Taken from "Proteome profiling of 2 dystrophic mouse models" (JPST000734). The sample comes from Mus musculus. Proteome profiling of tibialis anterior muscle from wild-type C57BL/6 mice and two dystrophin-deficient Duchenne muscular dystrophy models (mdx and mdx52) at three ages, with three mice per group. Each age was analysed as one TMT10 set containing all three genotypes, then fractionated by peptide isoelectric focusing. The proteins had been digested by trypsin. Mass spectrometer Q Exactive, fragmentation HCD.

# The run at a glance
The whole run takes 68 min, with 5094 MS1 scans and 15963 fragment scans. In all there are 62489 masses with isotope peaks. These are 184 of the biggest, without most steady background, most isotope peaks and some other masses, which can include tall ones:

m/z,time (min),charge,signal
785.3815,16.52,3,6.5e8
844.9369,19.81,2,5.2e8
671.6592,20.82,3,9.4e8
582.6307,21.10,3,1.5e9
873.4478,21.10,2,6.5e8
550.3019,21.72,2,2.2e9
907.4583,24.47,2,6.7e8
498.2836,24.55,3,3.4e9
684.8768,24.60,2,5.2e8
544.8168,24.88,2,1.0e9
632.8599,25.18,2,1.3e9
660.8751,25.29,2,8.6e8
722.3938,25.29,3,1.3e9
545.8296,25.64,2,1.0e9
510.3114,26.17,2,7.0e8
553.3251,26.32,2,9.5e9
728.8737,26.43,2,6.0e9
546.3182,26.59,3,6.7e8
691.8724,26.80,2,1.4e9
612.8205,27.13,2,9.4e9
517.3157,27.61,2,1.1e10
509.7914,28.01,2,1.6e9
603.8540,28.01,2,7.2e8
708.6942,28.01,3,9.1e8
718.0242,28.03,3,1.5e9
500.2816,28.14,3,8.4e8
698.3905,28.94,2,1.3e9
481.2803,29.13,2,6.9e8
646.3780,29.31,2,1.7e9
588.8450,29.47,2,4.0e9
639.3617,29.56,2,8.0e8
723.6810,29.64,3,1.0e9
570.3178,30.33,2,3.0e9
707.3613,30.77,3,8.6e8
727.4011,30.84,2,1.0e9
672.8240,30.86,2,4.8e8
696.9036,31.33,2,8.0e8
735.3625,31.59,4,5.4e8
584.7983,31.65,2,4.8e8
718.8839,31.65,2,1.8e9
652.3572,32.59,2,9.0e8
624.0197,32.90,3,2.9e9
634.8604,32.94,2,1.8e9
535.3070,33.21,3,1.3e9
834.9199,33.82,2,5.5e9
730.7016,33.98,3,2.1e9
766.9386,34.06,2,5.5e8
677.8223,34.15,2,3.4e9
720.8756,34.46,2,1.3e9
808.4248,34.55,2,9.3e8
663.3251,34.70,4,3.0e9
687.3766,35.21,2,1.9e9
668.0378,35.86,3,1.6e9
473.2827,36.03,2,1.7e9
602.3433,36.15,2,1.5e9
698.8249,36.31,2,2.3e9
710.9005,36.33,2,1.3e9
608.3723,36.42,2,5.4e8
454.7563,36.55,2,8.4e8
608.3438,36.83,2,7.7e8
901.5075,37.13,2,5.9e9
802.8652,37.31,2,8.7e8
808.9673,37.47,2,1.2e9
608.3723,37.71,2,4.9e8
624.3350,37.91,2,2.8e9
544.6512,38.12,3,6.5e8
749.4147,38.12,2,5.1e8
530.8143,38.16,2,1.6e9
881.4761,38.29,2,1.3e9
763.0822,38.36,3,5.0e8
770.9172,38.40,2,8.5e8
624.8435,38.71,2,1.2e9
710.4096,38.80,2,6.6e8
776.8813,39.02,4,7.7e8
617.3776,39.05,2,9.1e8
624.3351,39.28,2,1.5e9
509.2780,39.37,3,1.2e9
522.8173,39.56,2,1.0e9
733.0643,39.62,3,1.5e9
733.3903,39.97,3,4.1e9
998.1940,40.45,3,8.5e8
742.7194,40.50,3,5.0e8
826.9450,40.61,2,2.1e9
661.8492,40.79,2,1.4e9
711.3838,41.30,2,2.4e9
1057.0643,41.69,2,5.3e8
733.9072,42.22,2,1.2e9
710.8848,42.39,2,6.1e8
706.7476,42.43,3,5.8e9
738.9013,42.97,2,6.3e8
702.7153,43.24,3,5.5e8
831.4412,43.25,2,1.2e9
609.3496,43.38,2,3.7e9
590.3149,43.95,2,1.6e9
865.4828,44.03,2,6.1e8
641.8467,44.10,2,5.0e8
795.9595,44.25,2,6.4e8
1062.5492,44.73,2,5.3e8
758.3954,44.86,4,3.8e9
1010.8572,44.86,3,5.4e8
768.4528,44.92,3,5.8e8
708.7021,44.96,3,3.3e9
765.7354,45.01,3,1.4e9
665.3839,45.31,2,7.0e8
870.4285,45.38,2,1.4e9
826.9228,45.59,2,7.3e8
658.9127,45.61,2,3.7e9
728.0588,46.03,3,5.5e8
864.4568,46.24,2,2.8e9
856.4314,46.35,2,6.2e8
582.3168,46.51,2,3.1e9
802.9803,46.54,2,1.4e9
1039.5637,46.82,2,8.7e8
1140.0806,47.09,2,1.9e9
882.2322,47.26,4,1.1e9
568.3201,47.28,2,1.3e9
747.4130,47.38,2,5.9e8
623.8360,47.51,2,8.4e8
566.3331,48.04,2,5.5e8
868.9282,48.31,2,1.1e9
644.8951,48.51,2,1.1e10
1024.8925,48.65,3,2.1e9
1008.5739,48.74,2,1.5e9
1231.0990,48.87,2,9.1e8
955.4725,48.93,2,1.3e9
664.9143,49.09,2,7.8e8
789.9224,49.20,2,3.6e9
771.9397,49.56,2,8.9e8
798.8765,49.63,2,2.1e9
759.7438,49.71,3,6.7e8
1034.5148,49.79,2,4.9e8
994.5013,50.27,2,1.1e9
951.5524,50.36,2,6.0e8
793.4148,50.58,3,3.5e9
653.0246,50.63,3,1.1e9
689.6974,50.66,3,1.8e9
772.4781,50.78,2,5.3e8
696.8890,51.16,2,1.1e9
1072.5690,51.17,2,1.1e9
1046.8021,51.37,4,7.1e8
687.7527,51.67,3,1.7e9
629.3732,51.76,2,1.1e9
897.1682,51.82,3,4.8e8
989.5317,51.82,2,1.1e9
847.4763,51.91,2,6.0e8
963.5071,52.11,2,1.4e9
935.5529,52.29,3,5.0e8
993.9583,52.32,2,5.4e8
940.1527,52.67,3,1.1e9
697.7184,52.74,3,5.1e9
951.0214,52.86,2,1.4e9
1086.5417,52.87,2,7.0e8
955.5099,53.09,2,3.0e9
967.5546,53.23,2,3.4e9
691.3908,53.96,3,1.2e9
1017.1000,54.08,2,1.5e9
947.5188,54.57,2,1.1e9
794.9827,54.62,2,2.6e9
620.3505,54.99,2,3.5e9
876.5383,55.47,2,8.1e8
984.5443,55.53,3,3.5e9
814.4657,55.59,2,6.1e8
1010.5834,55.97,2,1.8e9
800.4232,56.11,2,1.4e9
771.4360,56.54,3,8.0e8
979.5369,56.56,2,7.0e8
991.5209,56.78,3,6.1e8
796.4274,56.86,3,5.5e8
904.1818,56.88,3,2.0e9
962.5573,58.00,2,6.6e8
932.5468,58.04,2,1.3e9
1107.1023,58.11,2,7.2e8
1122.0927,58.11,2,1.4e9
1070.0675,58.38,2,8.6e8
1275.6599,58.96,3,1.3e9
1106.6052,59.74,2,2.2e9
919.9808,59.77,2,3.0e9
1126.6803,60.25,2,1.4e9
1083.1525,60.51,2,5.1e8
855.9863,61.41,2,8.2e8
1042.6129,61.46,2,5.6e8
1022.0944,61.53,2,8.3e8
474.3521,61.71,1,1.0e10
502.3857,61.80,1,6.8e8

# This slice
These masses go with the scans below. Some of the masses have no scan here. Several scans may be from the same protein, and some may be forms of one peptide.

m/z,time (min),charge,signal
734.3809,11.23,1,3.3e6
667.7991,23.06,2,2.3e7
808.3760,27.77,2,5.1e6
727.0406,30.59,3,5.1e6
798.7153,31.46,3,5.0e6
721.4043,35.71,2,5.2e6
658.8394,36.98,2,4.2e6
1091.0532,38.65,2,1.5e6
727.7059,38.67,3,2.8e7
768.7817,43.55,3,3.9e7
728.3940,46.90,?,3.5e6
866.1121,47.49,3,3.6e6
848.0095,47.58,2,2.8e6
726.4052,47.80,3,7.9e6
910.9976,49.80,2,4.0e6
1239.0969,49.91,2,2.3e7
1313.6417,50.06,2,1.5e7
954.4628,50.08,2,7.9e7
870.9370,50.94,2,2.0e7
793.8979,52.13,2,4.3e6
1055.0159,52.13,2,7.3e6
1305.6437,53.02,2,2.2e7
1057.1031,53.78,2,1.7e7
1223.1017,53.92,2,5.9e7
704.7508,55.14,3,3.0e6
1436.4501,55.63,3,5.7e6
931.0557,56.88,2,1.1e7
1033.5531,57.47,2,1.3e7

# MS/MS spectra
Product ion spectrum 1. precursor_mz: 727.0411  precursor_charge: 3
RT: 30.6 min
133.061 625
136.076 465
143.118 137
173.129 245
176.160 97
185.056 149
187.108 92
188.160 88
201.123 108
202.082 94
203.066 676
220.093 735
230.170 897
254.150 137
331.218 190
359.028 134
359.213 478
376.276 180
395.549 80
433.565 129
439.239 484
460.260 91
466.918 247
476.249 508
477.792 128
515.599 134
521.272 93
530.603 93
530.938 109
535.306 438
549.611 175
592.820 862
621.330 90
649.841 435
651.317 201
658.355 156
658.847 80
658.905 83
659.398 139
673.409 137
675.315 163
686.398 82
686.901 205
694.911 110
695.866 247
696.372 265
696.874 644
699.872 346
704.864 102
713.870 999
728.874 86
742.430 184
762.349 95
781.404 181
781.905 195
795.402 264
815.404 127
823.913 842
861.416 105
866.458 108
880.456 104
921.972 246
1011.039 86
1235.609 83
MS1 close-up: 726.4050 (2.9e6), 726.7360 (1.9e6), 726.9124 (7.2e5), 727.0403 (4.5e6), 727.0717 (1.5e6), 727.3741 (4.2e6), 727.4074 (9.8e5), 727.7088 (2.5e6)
Ion assignments: y1 +N = 133.061; y2 +S = 220.093; b1 +(+229.16)-E = 359.213; b2 +T = 460.260; b4^2 +HK(+229.16) = 477.792; b5^2 +D = 535.306; b6^2 +D = 592.820; b7^2 +G = 621.330; b8^2 +G = 649.841; b9^2 +Q = 713.870; b10^2 +Y = 795.402; b11^2 +G = 823.913; b12^2 +I = 880.456; y2-H2O = 202.082; y2-NH3 = 203.066; b9-H2O^2 = 704.864; b11-NH3^2 = 815.404; b13-H2O^2 = 921.972; a1 = 331.218; int TV-CO = 173.129; int VS = 187.108; int TV = 201.123; imm. Y = 136.076; cleaved tag = 230.170
Best match: (+229.16)-ETHK(+229.16)DDGGQYGITVSN [99%]
Source protein: Titin (Ttn, A2ASS6)

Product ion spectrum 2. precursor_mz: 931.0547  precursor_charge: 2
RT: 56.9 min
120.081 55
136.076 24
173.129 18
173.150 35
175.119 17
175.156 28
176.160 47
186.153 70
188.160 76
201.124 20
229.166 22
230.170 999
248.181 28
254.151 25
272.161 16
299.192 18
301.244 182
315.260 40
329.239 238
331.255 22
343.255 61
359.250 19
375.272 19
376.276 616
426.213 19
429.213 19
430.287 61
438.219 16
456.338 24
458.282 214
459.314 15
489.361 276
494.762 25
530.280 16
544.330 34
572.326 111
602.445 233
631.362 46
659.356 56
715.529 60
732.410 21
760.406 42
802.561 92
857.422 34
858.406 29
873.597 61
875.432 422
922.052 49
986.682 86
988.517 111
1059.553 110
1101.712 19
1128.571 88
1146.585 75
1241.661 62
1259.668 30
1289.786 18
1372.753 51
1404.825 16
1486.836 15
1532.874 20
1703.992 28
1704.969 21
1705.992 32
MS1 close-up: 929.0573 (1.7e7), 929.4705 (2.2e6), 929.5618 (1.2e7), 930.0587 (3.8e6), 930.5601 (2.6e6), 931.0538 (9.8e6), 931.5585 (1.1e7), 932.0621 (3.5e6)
Ion assignments: y1 +K(+229.16) = 376.276; y2 +I = 489.361; y3 +L = 602.445; y4 +I = 715.529; y5 +S = 802.561; y6 +A = 873.597; y7 +L = 986.682; y8 +D = 1101.712; y10 +ST = 1289.786; y12 +EN = 1532.874; b1 +(+229.16)-V = 329.239; b2 +E = 458.282; b3 +N = 572.326; b4 +S = 659.356; b5 +T = 760.406; b6 +D = 875.432; b7 +L = 988.517; b8 +A = 1059.553; b9 +S = 1146.585; b10 +I = 1259.668; b11 +L = 1372.753; y1-NH3 = 359.250; b6-H2O = 857.422; b6-NH3 = 858.406; b9-H2O = 1128.571; b10-H2O = 1241.661; a1 = 301.244; a2 = 430.287; a3 = 544.330; a4 = 631.362; a5 = 732.410; p-H2O^2 = 922.052; int SI-CO = 173.129; int SI = 201.124; int LAS-H2O = 254.151; int LAS = 272.161; cleaved tag = 230.170
Best match: (+229.16)-VENSTDLASILIK(+229.16) [99%]
Source protein: Titin (Ttn, A2ASS6)

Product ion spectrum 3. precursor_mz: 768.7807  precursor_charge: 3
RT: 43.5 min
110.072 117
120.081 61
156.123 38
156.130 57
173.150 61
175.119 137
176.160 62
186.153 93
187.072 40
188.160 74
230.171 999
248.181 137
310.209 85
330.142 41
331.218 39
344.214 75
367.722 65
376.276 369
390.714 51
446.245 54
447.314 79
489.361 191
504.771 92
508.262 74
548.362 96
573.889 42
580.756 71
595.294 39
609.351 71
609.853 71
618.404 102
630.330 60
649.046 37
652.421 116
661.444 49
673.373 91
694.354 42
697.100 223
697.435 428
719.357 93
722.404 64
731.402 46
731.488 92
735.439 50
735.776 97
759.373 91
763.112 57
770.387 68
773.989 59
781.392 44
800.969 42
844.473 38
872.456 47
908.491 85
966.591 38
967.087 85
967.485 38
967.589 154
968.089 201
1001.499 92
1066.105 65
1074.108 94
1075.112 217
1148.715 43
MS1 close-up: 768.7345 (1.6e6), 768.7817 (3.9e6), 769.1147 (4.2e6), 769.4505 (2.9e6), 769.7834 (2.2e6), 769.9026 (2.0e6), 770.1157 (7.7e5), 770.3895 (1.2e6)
Ion assignments: y1 +K(+229.16) = 376.276; y2 +I = 489.361; y3 +E = 618.404; y4 +L = 731.488; y8^2 = 652.421; b3 +(+229.16)-DGK(+100.02) = 630.330; b4 +E = 759.373; b5 +L = 872.456; b6 +E = 1001.499; b12^2 = 908.491; p-NH3^3 = 763.112; cleaved tag = 230.171
Best match: (+229.16)-DGK(+100.02)ELEGTGK(+229.16)LEIK(+229.16) [85%]; alternatively anything else [15%]
Source protein: Titin (Ttn, A2ASS6)

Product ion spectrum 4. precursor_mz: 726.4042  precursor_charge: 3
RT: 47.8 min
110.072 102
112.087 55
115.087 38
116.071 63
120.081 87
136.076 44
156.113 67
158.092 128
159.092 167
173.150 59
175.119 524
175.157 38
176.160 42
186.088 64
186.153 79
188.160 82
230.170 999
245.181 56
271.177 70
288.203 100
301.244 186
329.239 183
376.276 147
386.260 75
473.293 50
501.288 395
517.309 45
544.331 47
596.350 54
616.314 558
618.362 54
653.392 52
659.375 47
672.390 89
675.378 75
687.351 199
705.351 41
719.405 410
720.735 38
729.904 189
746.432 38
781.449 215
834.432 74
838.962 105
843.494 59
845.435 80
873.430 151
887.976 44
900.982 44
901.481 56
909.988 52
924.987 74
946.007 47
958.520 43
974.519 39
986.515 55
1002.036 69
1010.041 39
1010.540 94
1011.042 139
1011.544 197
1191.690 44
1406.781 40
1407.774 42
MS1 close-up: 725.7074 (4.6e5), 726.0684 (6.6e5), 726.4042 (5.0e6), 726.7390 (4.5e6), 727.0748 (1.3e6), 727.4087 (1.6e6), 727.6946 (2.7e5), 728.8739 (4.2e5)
Ion assignments: y1 +R = 175.119; y2 +L = 288.203; y5 +GTA = 517.309; y6 +T = 618.362; y7 +T = 719.405; y8 +D = 834.432; y9 +K(+229.16) = 1191.690; y9^2 = 596.350; y12^2 +AWI = 781.449; y13^2 +D = 838.962; y15^2 +GD = 924.987; b1 +(+229.16)-V = 329.239; b2 +G = 386.260; b3 +D = 501.288; b4 +D = 616.314; b5 +A = 687.351; b6 +W = 873.430; b7 +I = 986.515; b8^2 +K(+229.16) = 672.390; b9^2 +D = 729.904; b13^2 = 909.988; y1-NH3 = 158.092; y2-NH3 = 271.177; b13-H2O^2 = 900.982; b13-NH3^2 = 901.481; a1 = 301.244; a3 = 473.293; a6 = 845.435; a7 = 958.520; p-NH3^3 = 720.735; imm. R-NH3 = 112.087; imm. W = 159.092; cleaved tag = 230.170
Best match: (+229.16)-VGDDAWIK(+229.16)DTTGTALR [99%]
Source protein: Titin (Ttn, A2ASS6)

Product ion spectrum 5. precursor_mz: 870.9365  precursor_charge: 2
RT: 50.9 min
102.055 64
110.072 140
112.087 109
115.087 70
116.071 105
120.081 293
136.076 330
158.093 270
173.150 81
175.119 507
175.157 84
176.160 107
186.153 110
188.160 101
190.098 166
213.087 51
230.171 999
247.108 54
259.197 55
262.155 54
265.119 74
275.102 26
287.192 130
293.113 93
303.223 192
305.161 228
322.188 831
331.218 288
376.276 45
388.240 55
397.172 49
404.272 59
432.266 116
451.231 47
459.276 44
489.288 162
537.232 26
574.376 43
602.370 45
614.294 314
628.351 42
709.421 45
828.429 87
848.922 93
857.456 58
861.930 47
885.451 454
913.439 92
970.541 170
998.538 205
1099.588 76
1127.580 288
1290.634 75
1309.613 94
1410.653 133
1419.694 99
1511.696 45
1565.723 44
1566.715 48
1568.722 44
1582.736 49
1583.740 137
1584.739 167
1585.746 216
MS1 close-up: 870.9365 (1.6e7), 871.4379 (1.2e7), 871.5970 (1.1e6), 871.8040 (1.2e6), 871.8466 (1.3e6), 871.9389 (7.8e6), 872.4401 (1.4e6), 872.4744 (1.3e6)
Ion assignments: y1 +R = 175.119; y2 +F = 322.188; y3 +E = 451.231; y4 +Y = 614.294; y7 +GLE = 913.439; y11 = 1309.613; y12 +T = 1410.653; b1 +(+229.16)-T = 331.218; b2 +T = 432.266; b3 +G = 489.288; b4 +L = 602.370; b6 +D(-18.01)E = 828.429; b7 +G = 885.451; b8 +L = 998.538; b9 +E = 1127.580; b10 +Y = 1290.634; b11 +E = 1419.694; y1-NH3 = 158.093; y2-NH3 = 305.161; a1 = 303.223; a2 = 404.272; a4 = 574.376; a7 = 857.456; a8 = 970.541; a9 = 1099.588; p-H2O^2 = 861.930; int EY-CO = 265.119; int EY-H2O = 275.102; int EY = 293.113; int GLD(-18.01)E = 397.172; imm. E = 102.055; imm. R-NH3 = 112.087; imm. F = 120.081; imm. Y = 136.076; cleaved tag = 230.171
Best match: (+229.16)-TTGLD(-18.01)EGLEYEFR [75%]; alternatively (+229.16)-TTGLDE(-18.01)GLEYEFR [10%]
These differ only in where the modification sits.
Source protein: Titin (Ttn, A2ASS6)

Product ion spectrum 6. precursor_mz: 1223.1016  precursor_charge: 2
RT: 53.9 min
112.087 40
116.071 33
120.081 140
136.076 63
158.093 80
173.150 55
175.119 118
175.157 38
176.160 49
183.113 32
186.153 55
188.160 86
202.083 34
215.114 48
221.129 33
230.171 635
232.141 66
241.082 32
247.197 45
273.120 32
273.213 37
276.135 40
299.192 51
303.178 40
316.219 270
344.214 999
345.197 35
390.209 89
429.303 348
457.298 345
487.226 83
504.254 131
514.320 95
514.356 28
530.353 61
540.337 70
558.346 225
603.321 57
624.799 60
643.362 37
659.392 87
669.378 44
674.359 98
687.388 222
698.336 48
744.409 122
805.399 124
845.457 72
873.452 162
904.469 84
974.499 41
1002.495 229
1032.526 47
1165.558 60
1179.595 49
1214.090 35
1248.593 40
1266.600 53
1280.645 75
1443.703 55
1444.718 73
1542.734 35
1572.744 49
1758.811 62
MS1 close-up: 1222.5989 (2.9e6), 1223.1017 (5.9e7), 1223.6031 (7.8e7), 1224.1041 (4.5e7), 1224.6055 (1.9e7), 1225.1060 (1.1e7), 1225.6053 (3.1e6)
Ion assignments: y1 +R = 175.119; y2 +G = 232.141; y3 +A = 303.178; y4 +S = 390.209; y5 +N = 504.254; y6 +V = 603.321; y7 +A = 674.359; y8 +M = 805.399; y9 +V = 904.469; y10 +Q = 1032.526; y11 +F = 1179.595; y12 +T = 1280.645; y13 +Y = 1443.703; y14 +E = 1572.744; y16 +GE = 1758.811; b1 +(+229.16)-N = 344.214; b2 +L = 457.298; b3 +T = 558.346; b4 +E = 687.388; b5 +G = 744.409; b6 +E = 873.452; b7 +E = 1002.495; b8 +Y = 1165.558; b9 +T = 1266.600; y1-NH3 = 158.093; y2-NH3 = 215.114; y5-NH3 = 487.226; b3-H2O = 540.337; b4-H2O = 669.378; b9-H2O = 1248.593; a1 = 316.219; a2 = 429.303; a3 = 530.353; a4 = 659.392; a6 = 845.457; a7 = 974.499; p-H2O^2 = 1214.090; int NS = 202.083; int NSA = 273.120; int FQ = 276.135; imm. R-NH3 = 112.087; imm. F = 120.081; imm. Y = 136.076; cleaved tag = 230.171; y13 M+1 = 1444.718
Best match: (+229.16)-NLTEGEEYTFQVMAVNSAGR [99%]
Source protein: Titin (Ttn, A2ASS6)

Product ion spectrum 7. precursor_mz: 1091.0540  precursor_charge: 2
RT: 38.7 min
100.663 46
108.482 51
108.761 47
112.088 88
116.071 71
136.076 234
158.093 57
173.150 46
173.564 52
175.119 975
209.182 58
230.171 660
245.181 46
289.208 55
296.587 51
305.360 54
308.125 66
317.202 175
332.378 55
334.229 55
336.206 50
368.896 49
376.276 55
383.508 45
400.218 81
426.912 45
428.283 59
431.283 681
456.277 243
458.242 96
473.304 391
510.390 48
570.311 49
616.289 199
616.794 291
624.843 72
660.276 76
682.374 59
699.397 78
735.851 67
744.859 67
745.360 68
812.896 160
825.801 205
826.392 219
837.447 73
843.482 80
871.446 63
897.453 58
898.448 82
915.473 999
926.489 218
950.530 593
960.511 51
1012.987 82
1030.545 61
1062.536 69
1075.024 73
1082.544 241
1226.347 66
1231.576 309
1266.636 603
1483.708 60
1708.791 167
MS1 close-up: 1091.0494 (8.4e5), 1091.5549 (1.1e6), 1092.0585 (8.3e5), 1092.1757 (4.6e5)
Ion assignments: y1 +R = 175.119; y7 = 837.447; y8 +I = 950.530; y12 = 1266.636; y16 = 1708.791; b1 +(+229.16)-S = 317.202; b2 +R = 473.304; b4 +PE = 699.397; b6 +TD = 915.473; b10 = 1231.576; b10^2 = 616.289; b13^2 +ISG = 744.859; b14^2 +Y = 826.392; y1-NH3 = 158.093; y3-NH3 = 400.218; b2-NH3 = 456.277; b4-NH3 = 682.374; b6-NH3 = 898.448; b13-H2O^2 = 735.851; a1 = 289.208; p-NH3^2 = 1082.544; int SGY = 308.125; imm. R-NH3 = 112.088; imm. Y = 136.076; cleaved tag = 230.171; b10^2 M+1 = 616.794; b13^2 M+1 = 745.360
Best match: (+229.16)-SRPETDGGSDISGYIIER [99%]
Source protein: Titin (Ttn, A2ASS6)

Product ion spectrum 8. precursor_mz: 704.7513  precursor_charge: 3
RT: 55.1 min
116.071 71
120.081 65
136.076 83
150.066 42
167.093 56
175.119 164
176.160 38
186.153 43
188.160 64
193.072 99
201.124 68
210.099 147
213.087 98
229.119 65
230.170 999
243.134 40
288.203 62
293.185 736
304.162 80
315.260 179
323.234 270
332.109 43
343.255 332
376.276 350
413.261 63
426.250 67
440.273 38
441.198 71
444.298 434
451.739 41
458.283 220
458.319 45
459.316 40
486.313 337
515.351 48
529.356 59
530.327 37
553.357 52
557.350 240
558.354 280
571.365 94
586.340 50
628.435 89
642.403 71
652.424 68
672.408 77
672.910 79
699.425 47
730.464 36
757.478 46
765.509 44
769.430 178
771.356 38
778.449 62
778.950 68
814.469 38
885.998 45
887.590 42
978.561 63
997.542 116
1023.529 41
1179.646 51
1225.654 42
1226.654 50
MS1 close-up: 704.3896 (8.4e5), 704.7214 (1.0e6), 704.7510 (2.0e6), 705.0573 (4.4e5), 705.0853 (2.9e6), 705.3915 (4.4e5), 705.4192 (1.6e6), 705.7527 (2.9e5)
Ion assignments: y1 +K(+229.16) = 376.276; y3^2 +LR = 323.234; y5 +LE = 887.590; y5^2 = 444.298; y7^2 +LD = 558.354; y9^2 +ID = 672.408; y11^2 +PD = 778.449; b1 +(+229.16)-L = 343.255; b2 +E(+14.02) = 486.313; b3 +A = 557.350; b5 +PD = 769.430; b7 +ID = 997.542; b9 +LD = 1225.654; y2-NH3 = 515.351; y3-NH3 = 628.435; y4-NH3 = 757.478; a1 = 315.260; a2 = 458.319; a3 = 529.356; int DI-CO = 201.124; int PD = 213.087; int DI = 229.119; int LE = 243.134; int PDID = 441.198; cleaved tag = 230.170; y9^2 M+1 = 672.910; y11^2 M+1 = 778.950; b9 M+1 = 1226.654
Best match: (+229.16)-LE(+14.02)APDIDLDLELRK(+229.16) [90%]
Source protein: Titin (Ttn, A2ASS6)

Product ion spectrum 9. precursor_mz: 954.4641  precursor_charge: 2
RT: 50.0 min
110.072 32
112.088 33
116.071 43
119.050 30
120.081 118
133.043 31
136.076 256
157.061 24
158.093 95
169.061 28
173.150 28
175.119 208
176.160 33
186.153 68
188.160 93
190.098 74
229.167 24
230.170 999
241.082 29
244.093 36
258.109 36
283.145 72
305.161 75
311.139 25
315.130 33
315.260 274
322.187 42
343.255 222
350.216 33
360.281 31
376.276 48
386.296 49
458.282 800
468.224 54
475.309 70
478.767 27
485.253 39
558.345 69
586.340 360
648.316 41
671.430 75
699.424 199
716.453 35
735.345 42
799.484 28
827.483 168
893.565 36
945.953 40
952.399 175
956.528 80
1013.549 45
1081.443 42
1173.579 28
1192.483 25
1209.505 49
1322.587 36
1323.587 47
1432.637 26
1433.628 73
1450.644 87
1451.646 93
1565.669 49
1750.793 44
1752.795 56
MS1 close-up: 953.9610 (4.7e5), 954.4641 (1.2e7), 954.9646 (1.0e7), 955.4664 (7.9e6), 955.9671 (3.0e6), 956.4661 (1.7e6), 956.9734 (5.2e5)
Ion assignments: y1 +R = 175.119; y2 +F = 322.187; y3 +Y = 485.253; y4 +Y = 648.316; y5 +S = 735.345; y7 +GC(+57.02) = 952.399; y8 +E = 1081.443; y9 +Q = 1209.505; y10 +L = 1322.587; y11 +Q = 1450.644; y12 +D = 1565.669; b1 +(+229.16)-I = 343.255; b2 +D = 458.282; b3 +Q = 586.340; b4 +L = 699.424; b5 +Q = 827.483; b6 +E = 956.528; b7 +G = 1013.549; b8 +C(+57.02) = 1173.579; y1-NH3 = 158.093; y2-NH3 = 305.161; y3-NH3 = 468.224; y9-NH3 = 1192.483; y11-H2O = 1432.637; y11-NH3 = 1433.628; a1 = 315.260; a3 = 558.345; a4 = 671.430; a5 = 799.484; p-NH3^2 = 945.953; int DQ = 244.093; int QE = 258.109; int YF-CO = 283.145; int YF = 311.139; int QEG = 315.130; imm. R-NH3 = 112.088; imm. F = 120.081; imm. C(cam) = 133.043; imm. Y = 136.076; cleaved tag = 230.170; y10 M+1 = 1323.587; y11 M+1 = 1451.646
Best match: (+229.16)-IDQLQEGC(+57.02)SYYFR [99%]
Source protein: Titin (Ttn, A2ASS6)

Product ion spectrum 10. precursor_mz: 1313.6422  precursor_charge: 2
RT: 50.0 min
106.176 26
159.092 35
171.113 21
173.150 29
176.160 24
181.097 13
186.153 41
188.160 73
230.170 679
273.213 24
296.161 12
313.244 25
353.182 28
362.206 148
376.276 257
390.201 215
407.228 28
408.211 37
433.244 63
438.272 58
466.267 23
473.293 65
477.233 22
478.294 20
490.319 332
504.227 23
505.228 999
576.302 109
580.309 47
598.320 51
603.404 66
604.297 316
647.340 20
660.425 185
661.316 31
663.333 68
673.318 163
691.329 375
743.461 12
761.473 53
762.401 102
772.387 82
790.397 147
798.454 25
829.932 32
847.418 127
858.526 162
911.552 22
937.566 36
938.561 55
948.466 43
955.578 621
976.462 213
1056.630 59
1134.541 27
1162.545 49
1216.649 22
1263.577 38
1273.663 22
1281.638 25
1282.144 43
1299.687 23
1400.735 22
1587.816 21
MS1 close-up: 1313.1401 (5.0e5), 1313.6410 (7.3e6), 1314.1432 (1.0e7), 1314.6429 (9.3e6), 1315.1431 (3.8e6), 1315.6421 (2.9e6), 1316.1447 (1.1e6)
Ion assignments: y1 +K(+229.16) = 376.276; y2 +N = 490.319; y3 +I = 603.404; y4 +G = 660.425; y5 +T = 761.473; y6 +P = 858.526; y7 +P = 955.578; y8 +T = 1056.630; y9 +C(+57.02) = 1216.649; b1 +(+229.16)-C(+57.02) = 390.201; b2 +D = 505.228; b3 +V = 604.297; b4 +S = 691.329; b5 +V = 790.397; b6 +G = 847.418; b7 +E = 976.462; b8 +W = 1162.545; y2-NH3 = 473.293; y5-H2O = 743.461; y7-H2O = 937.566; y7-NH3 = 938.561; y10-CH4SO = 1299.687; y11-CH4SO = 1400.735; b4-H2O = 673.318; b5-H2O = 772.387; a1 = 362.206; a2 = 477.233; a3 = 576.302; a4 = 663.333; a5 = 762.401; a7 = 948.466; a8 = 1134.541; p-CH4SO^2 = 1281.638; int GI = 171.113; int TPP = 296.161; int PPTG = 353.182; int PPTGI = 466.267; int PPTGIN = 580.309; imm. W = 159.092; cleaved tag = 230.170; p-CH4SO^2 M+1 = 1282.144
Best match: (+229.16)-C(+57.02)DVSVGEWTM(+15.99)C(+57.02)TPPTGINK(+229.16) [99%]
Source protein: Titin (Ttn, A2ASS6)

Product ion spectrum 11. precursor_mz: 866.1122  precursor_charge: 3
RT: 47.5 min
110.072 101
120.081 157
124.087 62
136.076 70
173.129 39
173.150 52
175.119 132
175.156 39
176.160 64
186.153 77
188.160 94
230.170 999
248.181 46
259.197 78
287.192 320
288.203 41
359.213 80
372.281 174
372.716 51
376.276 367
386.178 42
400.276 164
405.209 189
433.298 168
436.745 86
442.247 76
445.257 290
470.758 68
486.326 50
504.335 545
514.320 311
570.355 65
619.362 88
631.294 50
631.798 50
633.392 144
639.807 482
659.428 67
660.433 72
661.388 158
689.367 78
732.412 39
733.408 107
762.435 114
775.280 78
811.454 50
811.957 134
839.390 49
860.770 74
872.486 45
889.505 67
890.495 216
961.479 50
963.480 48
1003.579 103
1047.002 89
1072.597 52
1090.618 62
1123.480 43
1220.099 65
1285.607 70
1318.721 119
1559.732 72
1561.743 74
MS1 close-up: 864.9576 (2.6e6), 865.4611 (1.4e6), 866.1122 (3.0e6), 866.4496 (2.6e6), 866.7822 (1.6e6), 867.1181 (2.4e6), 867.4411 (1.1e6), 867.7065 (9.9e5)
Ion assignments: y1 +K(+229.16) = 376.276; y2 +G = 433.298; y3 +A = 504.335; y4 +D = 619.362; y5 +N = 733.408; y6 +R = 889.505; y6^2 = 445.257; y9^2 +NC(+57.02)D = 639.807; b1 +(+229.16)-G = 287.192; b2 +I = 400.276; b3 +N = 514.320; b4 +F = 661.388; b5 +T = 762.435; b6 +Q = 890.495; b7 +L = 1003.579; b8 +S = 1090.618; b10 +ID = 1318.721; b16^2 = 1047.002; y6-NH3^2 = 436.745; y9-NH3^2 = 631.294; b6-H2O = 872.486; b8-H2O = 1072.597; a1 = 259.197; a2 = 372.281; a3 = 486.326; a4 = 633.392; int DRN = 386.178; imm. F = 120.081; cleaved tag = 230.170; y9-NH3^2 M+1 = 631.798
Best match: (+229.16)-GINFTQLSIDNC(+57.02)DRNDAGK(+229.16) [99%]
Source protein: Titin (Ttn, A2ASS6)

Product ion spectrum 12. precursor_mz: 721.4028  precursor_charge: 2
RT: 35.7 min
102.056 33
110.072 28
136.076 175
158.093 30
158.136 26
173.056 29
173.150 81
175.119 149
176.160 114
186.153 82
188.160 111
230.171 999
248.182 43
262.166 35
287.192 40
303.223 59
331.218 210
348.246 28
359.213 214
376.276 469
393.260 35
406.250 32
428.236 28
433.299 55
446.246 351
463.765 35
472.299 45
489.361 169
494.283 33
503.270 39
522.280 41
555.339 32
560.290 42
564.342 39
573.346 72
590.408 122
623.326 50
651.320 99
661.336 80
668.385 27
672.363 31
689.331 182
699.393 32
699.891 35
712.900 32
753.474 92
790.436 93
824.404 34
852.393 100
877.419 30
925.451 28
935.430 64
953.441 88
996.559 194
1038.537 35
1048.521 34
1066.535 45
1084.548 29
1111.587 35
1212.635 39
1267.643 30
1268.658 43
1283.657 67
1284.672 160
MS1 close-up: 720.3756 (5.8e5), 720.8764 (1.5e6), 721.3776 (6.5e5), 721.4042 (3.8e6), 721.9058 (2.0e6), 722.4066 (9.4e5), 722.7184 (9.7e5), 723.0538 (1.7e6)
Ion assignments: y1 +K(+229.16) = 376.276; y2 +L = 489.361; y3 +T = 590.408; y4 +Y = 753.474; y7 +GGQ(+0.98) = 996.559; y8 +D = 1111.587; b1 +(+229.16)-T = 331.218; b2 +D = 446.246; b3 +G = 503.270; b4 +G = 560.290; b5 +Q(+0.98) = 689.331; b6 +Y = 852.393; b7 +T = 953.441; b8 +L = 1066.535; b2-H2O = 428.236; b7-H2O = 935.430; b8-H2O = 1048.521; a1 = 303.223; a5 = 661.336; a6 = 824.404; a7 = 925.451; a8 = 1038.537; int DG = 173.056; imm. Y = 136.076; cleaved tag = 230.171
Best match: (+229.16)-TDGGQ(+0.98)YTLK(+229.16) [99%]
Source protein: Titin (Ttn, A2ASS6)

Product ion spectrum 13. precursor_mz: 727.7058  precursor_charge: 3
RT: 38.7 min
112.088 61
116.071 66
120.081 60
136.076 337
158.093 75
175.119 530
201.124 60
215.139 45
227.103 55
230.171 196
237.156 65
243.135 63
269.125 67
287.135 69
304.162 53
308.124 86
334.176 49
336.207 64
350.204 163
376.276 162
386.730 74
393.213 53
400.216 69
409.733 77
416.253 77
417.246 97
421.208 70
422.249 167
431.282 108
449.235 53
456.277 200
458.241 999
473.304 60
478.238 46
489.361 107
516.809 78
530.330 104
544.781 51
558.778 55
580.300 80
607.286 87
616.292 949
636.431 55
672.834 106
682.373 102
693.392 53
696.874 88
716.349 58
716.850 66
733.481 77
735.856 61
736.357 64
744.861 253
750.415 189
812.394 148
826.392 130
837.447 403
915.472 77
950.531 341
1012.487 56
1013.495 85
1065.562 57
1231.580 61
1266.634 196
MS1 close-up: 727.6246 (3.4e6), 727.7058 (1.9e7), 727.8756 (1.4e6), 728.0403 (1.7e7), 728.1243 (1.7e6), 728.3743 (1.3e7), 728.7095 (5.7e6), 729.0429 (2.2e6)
Same neutral mass as scan 7, at another charge and at about the same time. Shared peaks include scan 7's b10, b10^2, b13^2, b14^2, y1, y7, y8 and y12.
Ion assignments: y1 +R = 175.119; y2 +E = 304.162; y3 +I = 417.246; y4 +I = 530.330; y5 +Y = 693.392; y6 +G = 750.415; y7 +S = 837.447; y8 +I = 950.531; y9 +D = 1065.562; y12 +GGS = 1266.634; b2 +(+229.16)-SR = 473.304; b2^2 = 237.156; b4^2 +PE = 350.204; b6 +TD = 915.472; b6^2 = 458.241; b9^2 +GGS = 558.778; b10 +D = 1231.580; b10^2 = 616.292; b11^2 +I = 672.834; b12^2 +S = 716.349; b13^2 +G = 744.861; b14^2 +Y = 826.392; y1-NH3 = 158.093; y2-NH3 = 287.135; y3-NH3 = 400.216; b2-NH3 = 456.277; b4-NH3 = 682.373; b6-H2O^2 = 449.235; b7-NH3^2 = 478.238; b8-NH3 = 1012.487; b10-H2O^2 = 607.286; b13-H2O^2 = 735.856; int IS = 201.124; int IE-CO = 215.139; int PE = 227.103; int IE = 243.135; int SGY = 308.124; int GYI = 334.176; int ISGY = 421.208; imm. R-NH3 = 112.088; imm. Y = 136.076; cleaved tag = 230.171; b12^2 M+1 = 716.850; b13-H2O^2 M+1 = 736.357
Best match: (+229.16)-SRPETDGGSDISGYIIER [99%]
Source protein: Titin (Ttn, A2ASS6)

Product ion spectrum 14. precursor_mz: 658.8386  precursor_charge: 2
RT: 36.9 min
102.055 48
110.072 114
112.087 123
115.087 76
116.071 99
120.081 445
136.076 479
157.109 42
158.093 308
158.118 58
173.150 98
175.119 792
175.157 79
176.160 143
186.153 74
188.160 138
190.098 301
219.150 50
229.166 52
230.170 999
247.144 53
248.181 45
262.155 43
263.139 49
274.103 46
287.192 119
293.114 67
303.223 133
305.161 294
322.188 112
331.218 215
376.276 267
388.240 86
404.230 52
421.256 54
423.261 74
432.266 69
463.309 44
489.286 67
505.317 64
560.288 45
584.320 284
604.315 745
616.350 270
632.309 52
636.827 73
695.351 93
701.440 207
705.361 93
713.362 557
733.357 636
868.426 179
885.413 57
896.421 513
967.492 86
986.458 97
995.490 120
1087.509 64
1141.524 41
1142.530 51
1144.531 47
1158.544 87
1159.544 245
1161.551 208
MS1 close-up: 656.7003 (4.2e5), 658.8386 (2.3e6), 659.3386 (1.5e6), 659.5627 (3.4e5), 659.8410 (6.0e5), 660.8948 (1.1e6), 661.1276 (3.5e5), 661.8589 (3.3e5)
Ion assignments: y1 +R = 175.119; y2 +F = 322.188; y3 +V = 421.256; y4 +Y = 584.320; y5 +E = 713.362; y7 +GD = 885.413; y8 +T = 986.458; b1 +(+229.16)-T = 331.218; b2 +T = 432.266; b3 +G = 489.286; b4 +D = 604.315; b5 +E = 733.357; b6 +Y = 896.421; b7 +V = 995.490; y1-H2O = 157.109; y1-NH3 = 158.093; y2-NH3 = 305.161; y3-NH3 = 404.230; y5-H2O = 695.351; a1 = 303.223; a5 = 705.361; a6 = 868.426; a7 = 967.492; int VF-CO = 219.150; int VF = 247.144; int YV = 263.139; int TGD = 274.103; int EY = 293.114; imm. E = 102.055; imm. R-NH3 = 112.087; imm. F = 120.081; imm. Y = 136.076; cleaved tag = 230.170
Best match: (+229.16)-TTGDEYVFR [99%]
Source protein: Titin (Ttn, A2ASS6)

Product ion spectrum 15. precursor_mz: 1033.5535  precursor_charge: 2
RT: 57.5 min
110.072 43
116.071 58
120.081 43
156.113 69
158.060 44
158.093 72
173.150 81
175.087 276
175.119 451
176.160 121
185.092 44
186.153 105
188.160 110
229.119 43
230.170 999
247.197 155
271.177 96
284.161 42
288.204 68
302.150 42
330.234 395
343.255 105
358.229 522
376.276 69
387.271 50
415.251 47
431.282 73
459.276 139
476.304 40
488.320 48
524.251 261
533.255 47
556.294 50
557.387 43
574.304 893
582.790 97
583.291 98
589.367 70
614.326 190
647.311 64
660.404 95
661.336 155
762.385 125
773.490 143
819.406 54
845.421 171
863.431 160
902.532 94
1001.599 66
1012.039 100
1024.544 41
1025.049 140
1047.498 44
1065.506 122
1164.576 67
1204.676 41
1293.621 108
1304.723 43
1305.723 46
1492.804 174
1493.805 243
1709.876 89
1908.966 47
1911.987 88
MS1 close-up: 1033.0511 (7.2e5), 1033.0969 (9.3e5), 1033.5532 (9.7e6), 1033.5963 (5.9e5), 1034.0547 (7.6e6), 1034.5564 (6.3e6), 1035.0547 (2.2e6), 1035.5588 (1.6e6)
Ion assignments: y1 +R = 175.119; y2 +I = 288.204; y3 +V = 387.271; y4 +T = 488.320; y5 +T = 589.367; y6 +A = 660.404; y7 +L = 773.490; y8 +E = 902.532; y9 +V = 1001.599; y11 +TW(+15.99) = 1304.723; y13 +ST = 1492.804; b1 +(+229.16)-Q = 358.229; b2 +T = 459.276; b3 +D = 574.304; b4 +S = 661.336; b5 +T = 762.385; b6 +T = 863.431; b7 +W(+15.99) = 1065.506; b8 +V = 1164.576; b9 +E = 1293.621; y1-NH3 = 158.093; y2-NH3 = 271.177; b3-H2O = 556.294; b6-H2O = 845.421; b7-H2O = 1047.498; a1 = 330.234; a2 = 431.282; p-H2O^2 = 1024.544; p-NH3^2 = 1025.049; int VE = 229.119; int W(+15.99)V = 302.150; cleaved tag = 230.170; y11 M+1 = 1305.723; y13 M+1 = 1493.805
Best match: (+229.16)-QTDSTTW(+15.99)VELATTVIR [90%]
Source protein: Titin (Ttn, A2ASS6)

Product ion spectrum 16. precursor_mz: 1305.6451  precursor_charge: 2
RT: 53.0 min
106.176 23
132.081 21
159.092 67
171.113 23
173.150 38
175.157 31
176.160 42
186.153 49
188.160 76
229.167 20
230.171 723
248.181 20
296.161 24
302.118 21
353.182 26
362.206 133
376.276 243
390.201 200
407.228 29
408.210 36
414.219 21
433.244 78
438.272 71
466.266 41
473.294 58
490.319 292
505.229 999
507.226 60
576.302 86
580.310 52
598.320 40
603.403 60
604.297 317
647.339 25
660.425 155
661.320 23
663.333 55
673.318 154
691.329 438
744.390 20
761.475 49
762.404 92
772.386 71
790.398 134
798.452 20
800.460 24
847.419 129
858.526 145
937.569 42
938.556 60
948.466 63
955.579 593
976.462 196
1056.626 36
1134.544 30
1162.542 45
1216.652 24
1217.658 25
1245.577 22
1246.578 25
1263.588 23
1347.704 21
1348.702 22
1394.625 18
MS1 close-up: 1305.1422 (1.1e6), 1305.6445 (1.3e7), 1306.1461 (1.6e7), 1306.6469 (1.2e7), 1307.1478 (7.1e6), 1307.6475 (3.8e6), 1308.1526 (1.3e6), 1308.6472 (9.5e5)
Relative to scan 10, the neutral mass is about 15.99 Da lighter. Recurring here: scan 10's y2, y3, y4, y5, y6, y7, y8 and y9.
Ion assignments: y1 +K(+229.16) = 376.276; y2 +N = 490.319; y3 +I = 603.403; y4 +G = 660.425; y5 +T = 761.475; y6 +P = 858.526; y7 +P = 955.579; y8 +T = 1056.626; y9 +C(+57.02) = 1216.652; y10 +M = 1347.704; b1 +(+229.16)-C(+57.02) = 390.201; b2 +D = 505.229; b3 +V = 604.297; b4 +S = 691.329; b5 +V = 790.398; b6 +G = 847.419; b7 +E = 976.462; b8 +W = 1162.542; b9 +T = 1263.588; b10 +M = 1394.625; y2-NH3 = 473.294; y7-H2O = 937.569; y7-NH3 = 938.556; b4-H2O = 673.318; b5-H2O = 772.386; b9-H2O = 1245.577; a1 = 362.206; a3 = 576.302; a4 = 663.333; a5 = 762.404; a7 = 948.466; a8 = 1134.544; int GI = 171.113; int TPP = 296.161; int PPTG = 353.182; int PPTGI = 466.266; int PPTGIN = 580.310; imm. W = 159.092; cleaved tag = 230.171; y9 M+1 = 1217.658; b9-H2O M+1 = 1246.578; y10 M+1 = 1348.702
Best match: (+229.16)-C(+57.02)DVSVGEWTMC(+57.02)TPPTGINK(+229.16) [99%]
Source protein: Titin (Ttn, A2ASS6)

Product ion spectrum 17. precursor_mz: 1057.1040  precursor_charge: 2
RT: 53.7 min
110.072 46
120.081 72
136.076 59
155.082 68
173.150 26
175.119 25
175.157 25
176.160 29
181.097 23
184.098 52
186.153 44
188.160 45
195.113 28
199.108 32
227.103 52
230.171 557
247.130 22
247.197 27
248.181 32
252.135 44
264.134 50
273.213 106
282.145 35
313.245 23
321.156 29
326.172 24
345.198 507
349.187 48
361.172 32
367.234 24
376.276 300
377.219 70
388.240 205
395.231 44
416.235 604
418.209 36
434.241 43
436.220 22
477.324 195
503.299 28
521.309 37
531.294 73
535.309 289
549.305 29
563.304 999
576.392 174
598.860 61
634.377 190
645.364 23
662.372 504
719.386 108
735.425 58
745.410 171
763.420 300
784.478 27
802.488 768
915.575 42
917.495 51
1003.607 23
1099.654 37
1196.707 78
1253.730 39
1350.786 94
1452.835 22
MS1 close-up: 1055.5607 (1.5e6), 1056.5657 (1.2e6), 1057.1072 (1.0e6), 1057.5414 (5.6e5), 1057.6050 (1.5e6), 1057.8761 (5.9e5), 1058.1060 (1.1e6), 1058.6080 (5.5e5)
Ion assignments: y1 +K(+229.16) = 376.276; y2 +T = 477.324; y3 +V = 576.392; y5 +PE = 802.488; y6 +I = 915.575; y8 +PS = 1099.654; y9 +P = 1196.707; y9^2 = 598.860; y10 +G = 1253.730; y11 +P = 1350.786; b1 +(+229.16)-N(+0.98) = 345.198; b2 +A = 416.235; b3 +F = 563.304; b4 +V = 662.372; b5 +T = 763.420; b7 +PG = 917.495; y5-H2O = 784.478; b5-H2O = 745.410; a2 = 388.240; a3 = 535.309; a4 = 634.377; a5 = 735.425; int PG = 155.082; int TP-H2O = 181.097; int PP = 195.113; int TP = 199.108; int PE = 227.103; int PGP = 252.135; int PPS-H2O = 264.134; int PPS = 282.145; int PEV = 326.172; int PGPP = 349.187; int PPSI = 395.231; int PGPPS = 436.220; int PGPPSI = 549.305; imm. F = 120.081; cleaved tag = 230.171
Best match: (+229.16)-N(+0.98)AFVTPGPPSIPEVTK(+229.16) [99%]
Source protein: Titin (Ttn, A2ASS6)

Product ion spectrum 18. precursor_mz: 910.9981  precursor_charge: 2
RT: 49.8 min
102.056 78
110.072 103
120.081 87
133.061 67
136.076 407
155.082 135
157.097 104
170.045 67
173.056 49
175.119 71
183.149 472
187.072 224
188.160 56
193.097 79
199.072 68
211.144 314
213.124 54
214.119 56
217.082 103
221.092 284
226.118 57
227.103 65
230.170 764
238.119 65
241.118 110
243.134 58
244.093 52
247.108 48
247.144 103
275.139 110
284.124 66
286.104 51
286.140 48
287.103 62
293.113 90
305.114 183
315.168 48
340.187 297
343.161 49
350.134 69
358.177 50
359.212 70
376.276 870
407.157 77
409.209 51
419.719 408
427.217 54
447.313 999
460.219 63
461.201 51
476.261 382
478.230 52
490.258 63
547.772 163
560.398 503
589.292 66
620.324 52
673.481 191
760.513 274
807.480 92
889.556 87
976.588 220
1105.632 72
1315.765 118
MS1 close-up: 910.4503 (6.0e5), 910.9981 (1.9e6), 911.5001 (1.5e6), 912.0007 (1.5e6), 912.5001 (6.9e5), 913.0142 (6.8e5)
Ion assignments: y1 +K(+229.16) = 376.276; y2 +A = 447.313; y3 +I = 560.398; y4 +L = 673.481; y5 +S = 760.513; y6 +E = 889.556; y7 +S = 976.588; y8 +E = 1105.632; y10 +PL = 1315.765; b2 +YG = 221.092; a2 = 193.097; int GVG = 214.119; int GEP = 284.124; int VGE = 286.140; int EPL = 340.187; int GVGE = 343.161; int PLES = 427.217; imm. E = 102.056; imm. Y = 136.076; cleaved tag = 230.170
Best match: YGVGEPLESESLIAK(+229.16) [99%]
Source protein: Titin (Ttn, A2ASS6)

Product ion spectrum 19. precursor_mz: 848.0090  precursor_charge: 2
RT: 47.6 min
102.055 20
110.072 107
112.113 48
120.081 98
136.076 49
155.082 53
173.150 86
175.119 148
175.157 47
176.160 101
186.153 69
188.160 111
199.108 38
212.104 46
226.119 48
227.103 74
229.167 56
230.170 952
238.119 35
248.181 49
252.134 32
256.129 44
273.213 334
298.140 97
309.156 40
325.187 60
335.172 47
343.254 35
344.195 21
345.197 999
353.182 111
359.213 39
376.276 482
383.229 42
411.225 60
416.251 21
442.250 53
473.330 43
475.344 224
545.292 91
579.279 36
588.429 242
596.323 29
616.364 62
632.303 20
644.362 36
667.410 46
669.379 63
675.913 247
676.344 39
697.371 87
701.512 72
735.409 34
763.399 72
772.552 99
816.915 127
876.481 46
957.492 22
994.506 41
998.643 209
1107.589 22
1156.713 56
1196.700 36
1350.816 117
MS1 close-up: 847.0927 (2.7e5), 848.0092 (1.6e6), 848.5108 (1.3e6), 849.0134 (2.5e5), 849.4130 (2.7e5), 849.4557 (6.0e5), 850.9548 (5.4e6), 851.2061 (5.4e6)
Ion assignments: y1 +K(+229.16) = 376.276; y2 +V = 475.344; y3 +I = 588.429; y4 +I = 701.512; y5 +A = 772.552; y7 +PE = 998.643; y9 +GT = 1156.713; y11 +PP = 1350.816; y11^2 = 675.913; b1 +(+229.16)-D = 345.197; b2 +P = 442.250; b4 +PG = 596.323; b5 +T = 697.371; b8 +PEA = 994.506; b9 +I = 1107.589; a5 = 669.379; int PG = 155.082; int TP = 199.108; int PE = 227.103; int PGT-H2O = 238.119; int PPG = 252.134; int PGT = 256.129; int PEA = 298.140; int PPGT = 353.182; int PEAI = 411.225; int PPGTPE = 579.279; imm. E = 102.055; cleaved tag = 230.170
Best match: (+229.16)-DPPGTPEAIIVK(+229.16) [99%]
Source protein: Titin (Ttn, A2ASS6)

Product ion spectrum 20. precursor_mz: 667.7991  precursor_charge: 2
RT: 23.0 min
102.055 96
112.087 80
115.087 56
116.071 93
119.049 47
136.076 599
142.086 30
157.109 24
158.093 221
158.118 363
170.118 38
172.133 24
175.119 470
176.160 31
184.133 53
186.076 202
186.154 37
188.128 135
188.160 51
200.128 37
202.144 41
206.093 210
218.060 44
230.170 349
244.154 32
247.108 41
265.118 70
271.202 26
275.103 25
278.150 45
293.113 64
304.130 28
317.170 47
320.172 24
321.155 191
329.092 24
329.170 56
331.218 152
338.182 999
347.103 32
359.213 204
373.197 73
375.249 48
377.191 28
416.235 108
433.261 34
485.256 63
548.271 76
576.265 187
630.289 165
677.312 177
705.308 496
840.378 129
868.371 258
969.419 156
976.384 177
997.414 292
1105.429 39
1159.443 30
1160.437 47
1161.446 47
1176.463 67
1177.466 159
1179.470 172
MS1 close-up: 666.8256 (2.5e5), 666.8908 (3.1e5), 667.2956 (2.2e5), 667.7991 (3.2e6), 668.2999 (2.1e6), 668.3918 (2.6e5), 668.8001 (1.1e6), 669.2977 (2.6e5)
Ion assignments: y1 +R = 175.119; y2 +Y = 338.182; y4 +YE = 630.289; y7 +GC(+57.02)E = 976.384; b1 +(+229.16)-E = 359.213; b2 +G = 416.235; b3 +C(+57.02) = 576.265; b4 +E = 705.308; b5 +Y = 868.371; b6 +E = 997.414; y1-H2O = 157.109; y1-NH3 = 158.093; y2-H2O = 320.172; y2-NH3 = 321.155; a1 = 331.218; a3 = 548.271; a4 = 677.312; a5 = 840.378; a6 = 969.419; int GC(+57.02) = 218.060; int EY-CO = 265.118; int EY-H2O = 275.103; int EY = 293.113; int GC(+57.02)E-H2O = 329.092; int GC(+57.02)E = 347.103; imm. E = 102.055; imm. R-NH3 = 112.087; imm. Y = 136.076; cleaved tag = 230.170
Best match: (+229.16)-EGC(+57.02)EYEYR [99%]
Source protein: Titin (Ttn, A2ASS6)

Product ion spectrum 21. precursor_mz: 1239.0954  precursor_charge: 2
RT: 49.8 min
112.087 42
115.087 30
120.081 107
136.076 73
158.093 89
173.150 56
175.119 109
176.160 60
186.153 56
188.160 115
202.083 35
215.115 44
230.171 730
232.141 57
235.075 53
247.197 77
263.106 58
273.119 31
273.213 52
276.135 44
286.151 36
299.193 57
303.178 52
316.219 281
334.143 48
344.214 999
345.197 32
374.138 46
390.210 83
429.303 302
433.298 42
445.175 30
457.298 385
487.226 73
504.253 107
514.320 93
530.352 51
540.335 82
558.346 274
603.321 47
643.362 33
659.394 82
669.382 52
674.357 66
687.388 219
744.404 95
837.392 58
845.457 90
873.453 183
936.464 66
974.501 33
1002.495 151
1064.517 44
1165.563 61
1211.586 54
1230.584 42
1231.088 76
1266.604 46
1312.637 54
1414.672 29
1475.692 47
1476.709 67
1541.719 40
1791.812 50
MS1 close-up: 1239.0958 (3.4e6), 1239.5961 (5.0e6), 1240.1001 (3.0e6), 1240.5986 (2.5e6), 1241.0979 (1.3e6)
Compared with scan 6, this peptide measures about 31.99 Da heavier. Shared peaks include that scan's b9, y1, y2, y3, y4, y5, y6 and y7. Moved by the same mass: scan 6's y8 to 837.392, y9 to 936.464, y10 to 1064.517, y11 to 1211.586, y12 to 1312.637.
Ion assignments: y1 +R = 175.119; y2 +G = 232.141; y3 +A = 303.178; y4 +S = 390.210; y5 +N = 504.253; y6 +V = 603.321; y7 +A = 674.357; y8 +M(+31.99) = 837.392; y9 +V = 936.464; y10 +Q = 1064.517; y11 +F = 1211.586; y12 +T = 1312.637; y13 +Y = 1475.692; b1 +(+229.16)-N = 344.214; b2 +L = 457.298; b3 +T = 558.346; b4 +E = 687.388; b5 +G = 744.404; b6 +E = 873.453; b7 +E = 1002.495; b8 +Y = 1165.563; b9 +T = 1266.604; y1-NH3 = 158.093; y2-NH3 = 215.115; y3-NH3 = 286.151; y5-NH3 = 487.226; b3-H2O = 540.335; b4-H2O = 669.382; a1 = 316.219; a2 = 429.303; a3 = 530.352; a4 = 659.394; a6 = 845.457; a7 = 974.501; p-NH3^2 = 1230.584; int NS = 202.083; int M(+31.99)A = 235.075; int VM(+31.99) = 263.106; int NSA = 273.119; int FQ = 276.135; int VM(+31.99)A = 334.143; imm. R-NH3 = 112.087; imm. F = 120.081; imm. Y = 136.076; cleaved tag = 230.171; p-NH3^2 M+1 = 1231.088
Best match: (+229.16)-NLTEGEEYTFQVM(+31.99)AVNSAGR [90%]
Source protein: Titin (Ttn, A2ASS6)

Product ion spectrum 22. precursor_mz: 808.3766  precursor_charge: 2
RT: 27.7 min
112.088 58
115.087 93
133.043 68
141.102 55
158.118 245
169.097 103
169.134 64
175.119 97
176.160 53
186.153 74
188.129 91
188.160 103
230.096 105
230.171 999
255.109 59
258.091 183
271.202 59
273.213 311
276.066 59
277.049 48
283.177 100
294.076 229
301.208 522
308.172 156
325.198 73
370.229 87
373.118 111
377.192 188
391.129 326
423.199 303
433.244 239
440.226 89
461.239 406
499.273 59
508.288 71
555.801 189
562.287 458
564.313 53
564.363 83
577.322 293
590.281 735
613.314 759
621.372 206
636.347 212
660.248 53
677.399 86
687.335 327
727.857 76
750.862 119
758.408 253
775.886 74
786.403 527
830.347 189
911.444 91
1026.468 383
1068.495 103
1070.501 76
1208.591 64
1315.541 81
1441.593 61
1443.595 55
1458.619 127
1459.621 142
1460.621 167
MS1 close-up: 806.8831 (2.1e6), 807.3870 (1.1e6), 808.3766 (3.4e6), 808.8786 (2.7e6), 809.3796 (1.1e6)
Ion assignments: y2 +C(+57.02)D = 294.076; y3 +P = 391.129; y7 = 830.347; y9 +PV = 1026.468; y11 +C(+57.02)E = 1315.541; b1 +(+229.16)-A = 301.208; b2 +C(+57.02) = 461.239; b3 +E = 590.281; b4 +P = 687.335; b5 +V = 786.403; b8^2 +PAR = 555.801; b9^2 +D = 613.314; y2-H2O = 276.066; y3-H2O = 373.118; b9-NH3 = 1208.591; a1 = 273.213; a2 = 433.244; a3 = 562.287; a5 = 758.408; int PA-CO = 141.102; int PA = 169.097; int PC(+57.02)-CO = 230.096; int PC(+57.02) = 258.091; int PAR = 325.198; int PARD = 440.226; int PVPARD = 636.347; imm. R-NH3 = 112.088; imm. C(cam) = 133.043; cleaved tag = 230.171
Best match: (+229.16)-AC(+57.02)EPVPARDPC(+57.02)D [99%]
Source protein: Titin (Ttn, A2ASS6)

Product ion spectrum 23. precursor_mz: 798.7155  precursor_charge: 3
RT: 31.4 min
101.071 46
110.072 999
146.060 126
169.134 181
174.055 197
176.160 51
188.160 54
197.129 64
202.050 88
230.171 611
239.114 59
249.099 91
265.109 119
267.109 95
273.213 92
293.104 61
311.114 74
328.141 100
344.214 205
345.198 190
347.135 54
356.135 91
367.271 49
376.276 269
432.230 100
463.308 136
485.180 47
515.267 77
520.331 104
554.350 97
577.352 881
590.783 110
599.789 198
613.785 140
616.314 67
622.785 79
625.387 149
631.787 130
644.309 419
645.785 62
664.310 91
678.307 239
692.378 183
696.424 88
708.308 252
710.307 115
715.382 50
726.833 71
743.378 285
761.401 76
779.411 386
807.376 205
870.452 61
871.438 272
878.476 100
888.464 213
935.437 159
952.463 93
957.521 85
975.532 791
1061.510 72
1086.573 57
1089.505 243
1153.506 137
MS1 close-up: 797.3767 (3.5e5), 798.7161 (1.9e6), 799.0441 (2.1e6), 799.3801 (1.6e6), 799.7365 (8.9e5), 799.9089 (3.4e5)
Ion assignments: y1 +K(+229.16) = 376.276; y2 +S = 463.308; y3 +G = 520.331; y4 +G = 577.352; y5 +D = 692.378; y6 +S = 779.411; y7 +V = 878.476; y8 +P = 975.532; b1 +(+229.16)-D = 345.198; b2 +S = 432.230; b4 +M(+15.99)E = 708.308; b5 +V = 807.376; b6 +Q = 935.437; b7 +W(+31.99) = 1153.506; b8^2 +H = 645.785; b9^2 +E = 710.307; y6-H2O = 761.401; y8-H2O = 957.521; y9-H2O = 1086.573; b3-CH4SO = 515.267; b4-CH4SO = 644.309; b5-CH4SO = 743.378; b6-CH4SO = 871.438; b7-CH4SO = 1089.505; int PV-CO = 169.134; int PV = 197.129; int HE-CO = 239.114; int HE-H2O = 249.099; int HE = 267.109; int W(+31.99)H-CO = 328.141; int QW(+31.99) = 347.135; int W(+31.99)H = 356.135; int W(+31.99)HE = 485.180; imm. Q = 101.071; imm. H = 110.072; cleaved tag = 230.171
Best match: (+229.16)-DSM(+15.99)EVQW(+31.99)HEPVSDGGSK(+229.16) [90%]
Source protein: Titin (Ttn, A2ASS6)

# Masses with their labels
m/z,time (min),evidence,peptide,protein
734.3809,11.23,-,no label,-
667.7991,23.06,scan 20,(+229.16)-EGC(+57.02)EYEYR,Ttn
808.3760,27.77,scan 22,(+229.16)-AC(+57.02)EPVPARDPC(+57.02)D,Ttn
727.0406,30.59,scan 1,(+229.16)-ETHK(+229.16)DDGGQYGITVSN,Ttn
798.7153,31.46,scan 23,(+229.16)-DSM(+15.99)EVQW(+31.99)HEPVSDGGSK(+229.16),Ttn
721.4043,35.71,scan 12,(+229.16)-TDGGQ(+0.98)YTLK(+229.16),Ttn
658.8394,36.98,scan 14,(+229.16)-TTGDEYVFR,Ttn
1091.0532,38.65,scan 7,(+229.16)-SRPETDGGSDISGYIIER,Ttn
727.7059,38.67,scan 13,(+229.16)-SRPETDGGSDISGYIIER,Ttn
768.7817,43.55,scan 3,(+229.16)-DGK(+100.02)ELEGTGK(+229.16)LEIK(+229.16),Ttn
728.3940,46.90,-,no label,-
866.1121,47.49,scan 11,(+229.16)-GINFTQLSIDNC(+57.02)DRNDAGK(+229.16),Ttn
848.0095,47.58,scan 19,(+229.16)-DPPGTPEAIIVK(+229.16),Ttn
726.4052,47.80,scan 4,(+229.16)-VGDDAWIK(+229.16)DTTGTALR,Ttn
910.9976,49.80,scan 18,YGVGEPLESESLIAK(+229.16),Ttn
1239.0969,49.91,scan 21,(+229.16)-NLTEGEEYTFQVM(+31.99)AVNSAGR,Ttn
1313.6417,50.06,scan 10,(+229.16)-C(+57.02)DVSVGEWTM(+15.99)C(+57.02)TPPTGINK(+229.16),Ttn
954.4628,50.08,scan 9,(+229.16)-IDQLQEGC(+57.02)SYYFR,Ttn
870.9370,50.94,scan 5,(+229.16)-TTGLD(-18.01)EGLEYEFR (site uncertain),Ttn
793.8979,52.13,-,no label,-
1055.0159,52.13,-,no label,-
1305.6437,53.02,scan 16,(+229.16)-C(+57.02)DVSVGEWTMC(+57.02)TPPTGINK(+229.16),Ttn
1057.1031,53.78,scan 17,(+229.16)-N(+0.98)AFVTPGPPSIPEVTK(+229.16),Ttn
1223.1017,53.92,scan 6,(+229.16)-NLTEGEEYTFQVMAVNSAGR,Ttn
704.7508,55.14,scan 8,(+229.16)-LE(+14.02)APDIDLDLELRK(+229.16),Ttn
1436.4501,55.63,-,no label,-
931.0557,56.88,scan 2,(+229.16)-VENSTDLASILIK(+229.16),Ttn
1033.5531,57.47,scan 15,(+229.16)-QTDSTTW(+15.99)VELATTVIR,Ttn

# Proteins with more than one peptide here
- Scans 1, 2, 3, 4, 5, 6, 7, 8, 9, 10, 11, 12, 13, 14, 15, 16, 17, 18, 19, 20, 21, 22 and 23: 20 peptides of Titin (Ttn, A2ASS6). These scans cover residues 22503-22518, 22815-22834, 22989-23004, 23287-23300, 24144-24160, 24506-24520, 24666-24684, 24726-24739, 24883-24895, 25080-25095, 25311-25322, 25863-25881, 26355-26367, 26563-26571, 27464-27475, 27793-27810, 27838-27845, 27937-27945, 28710-28722 and 28850-28865 of its 35213 residues.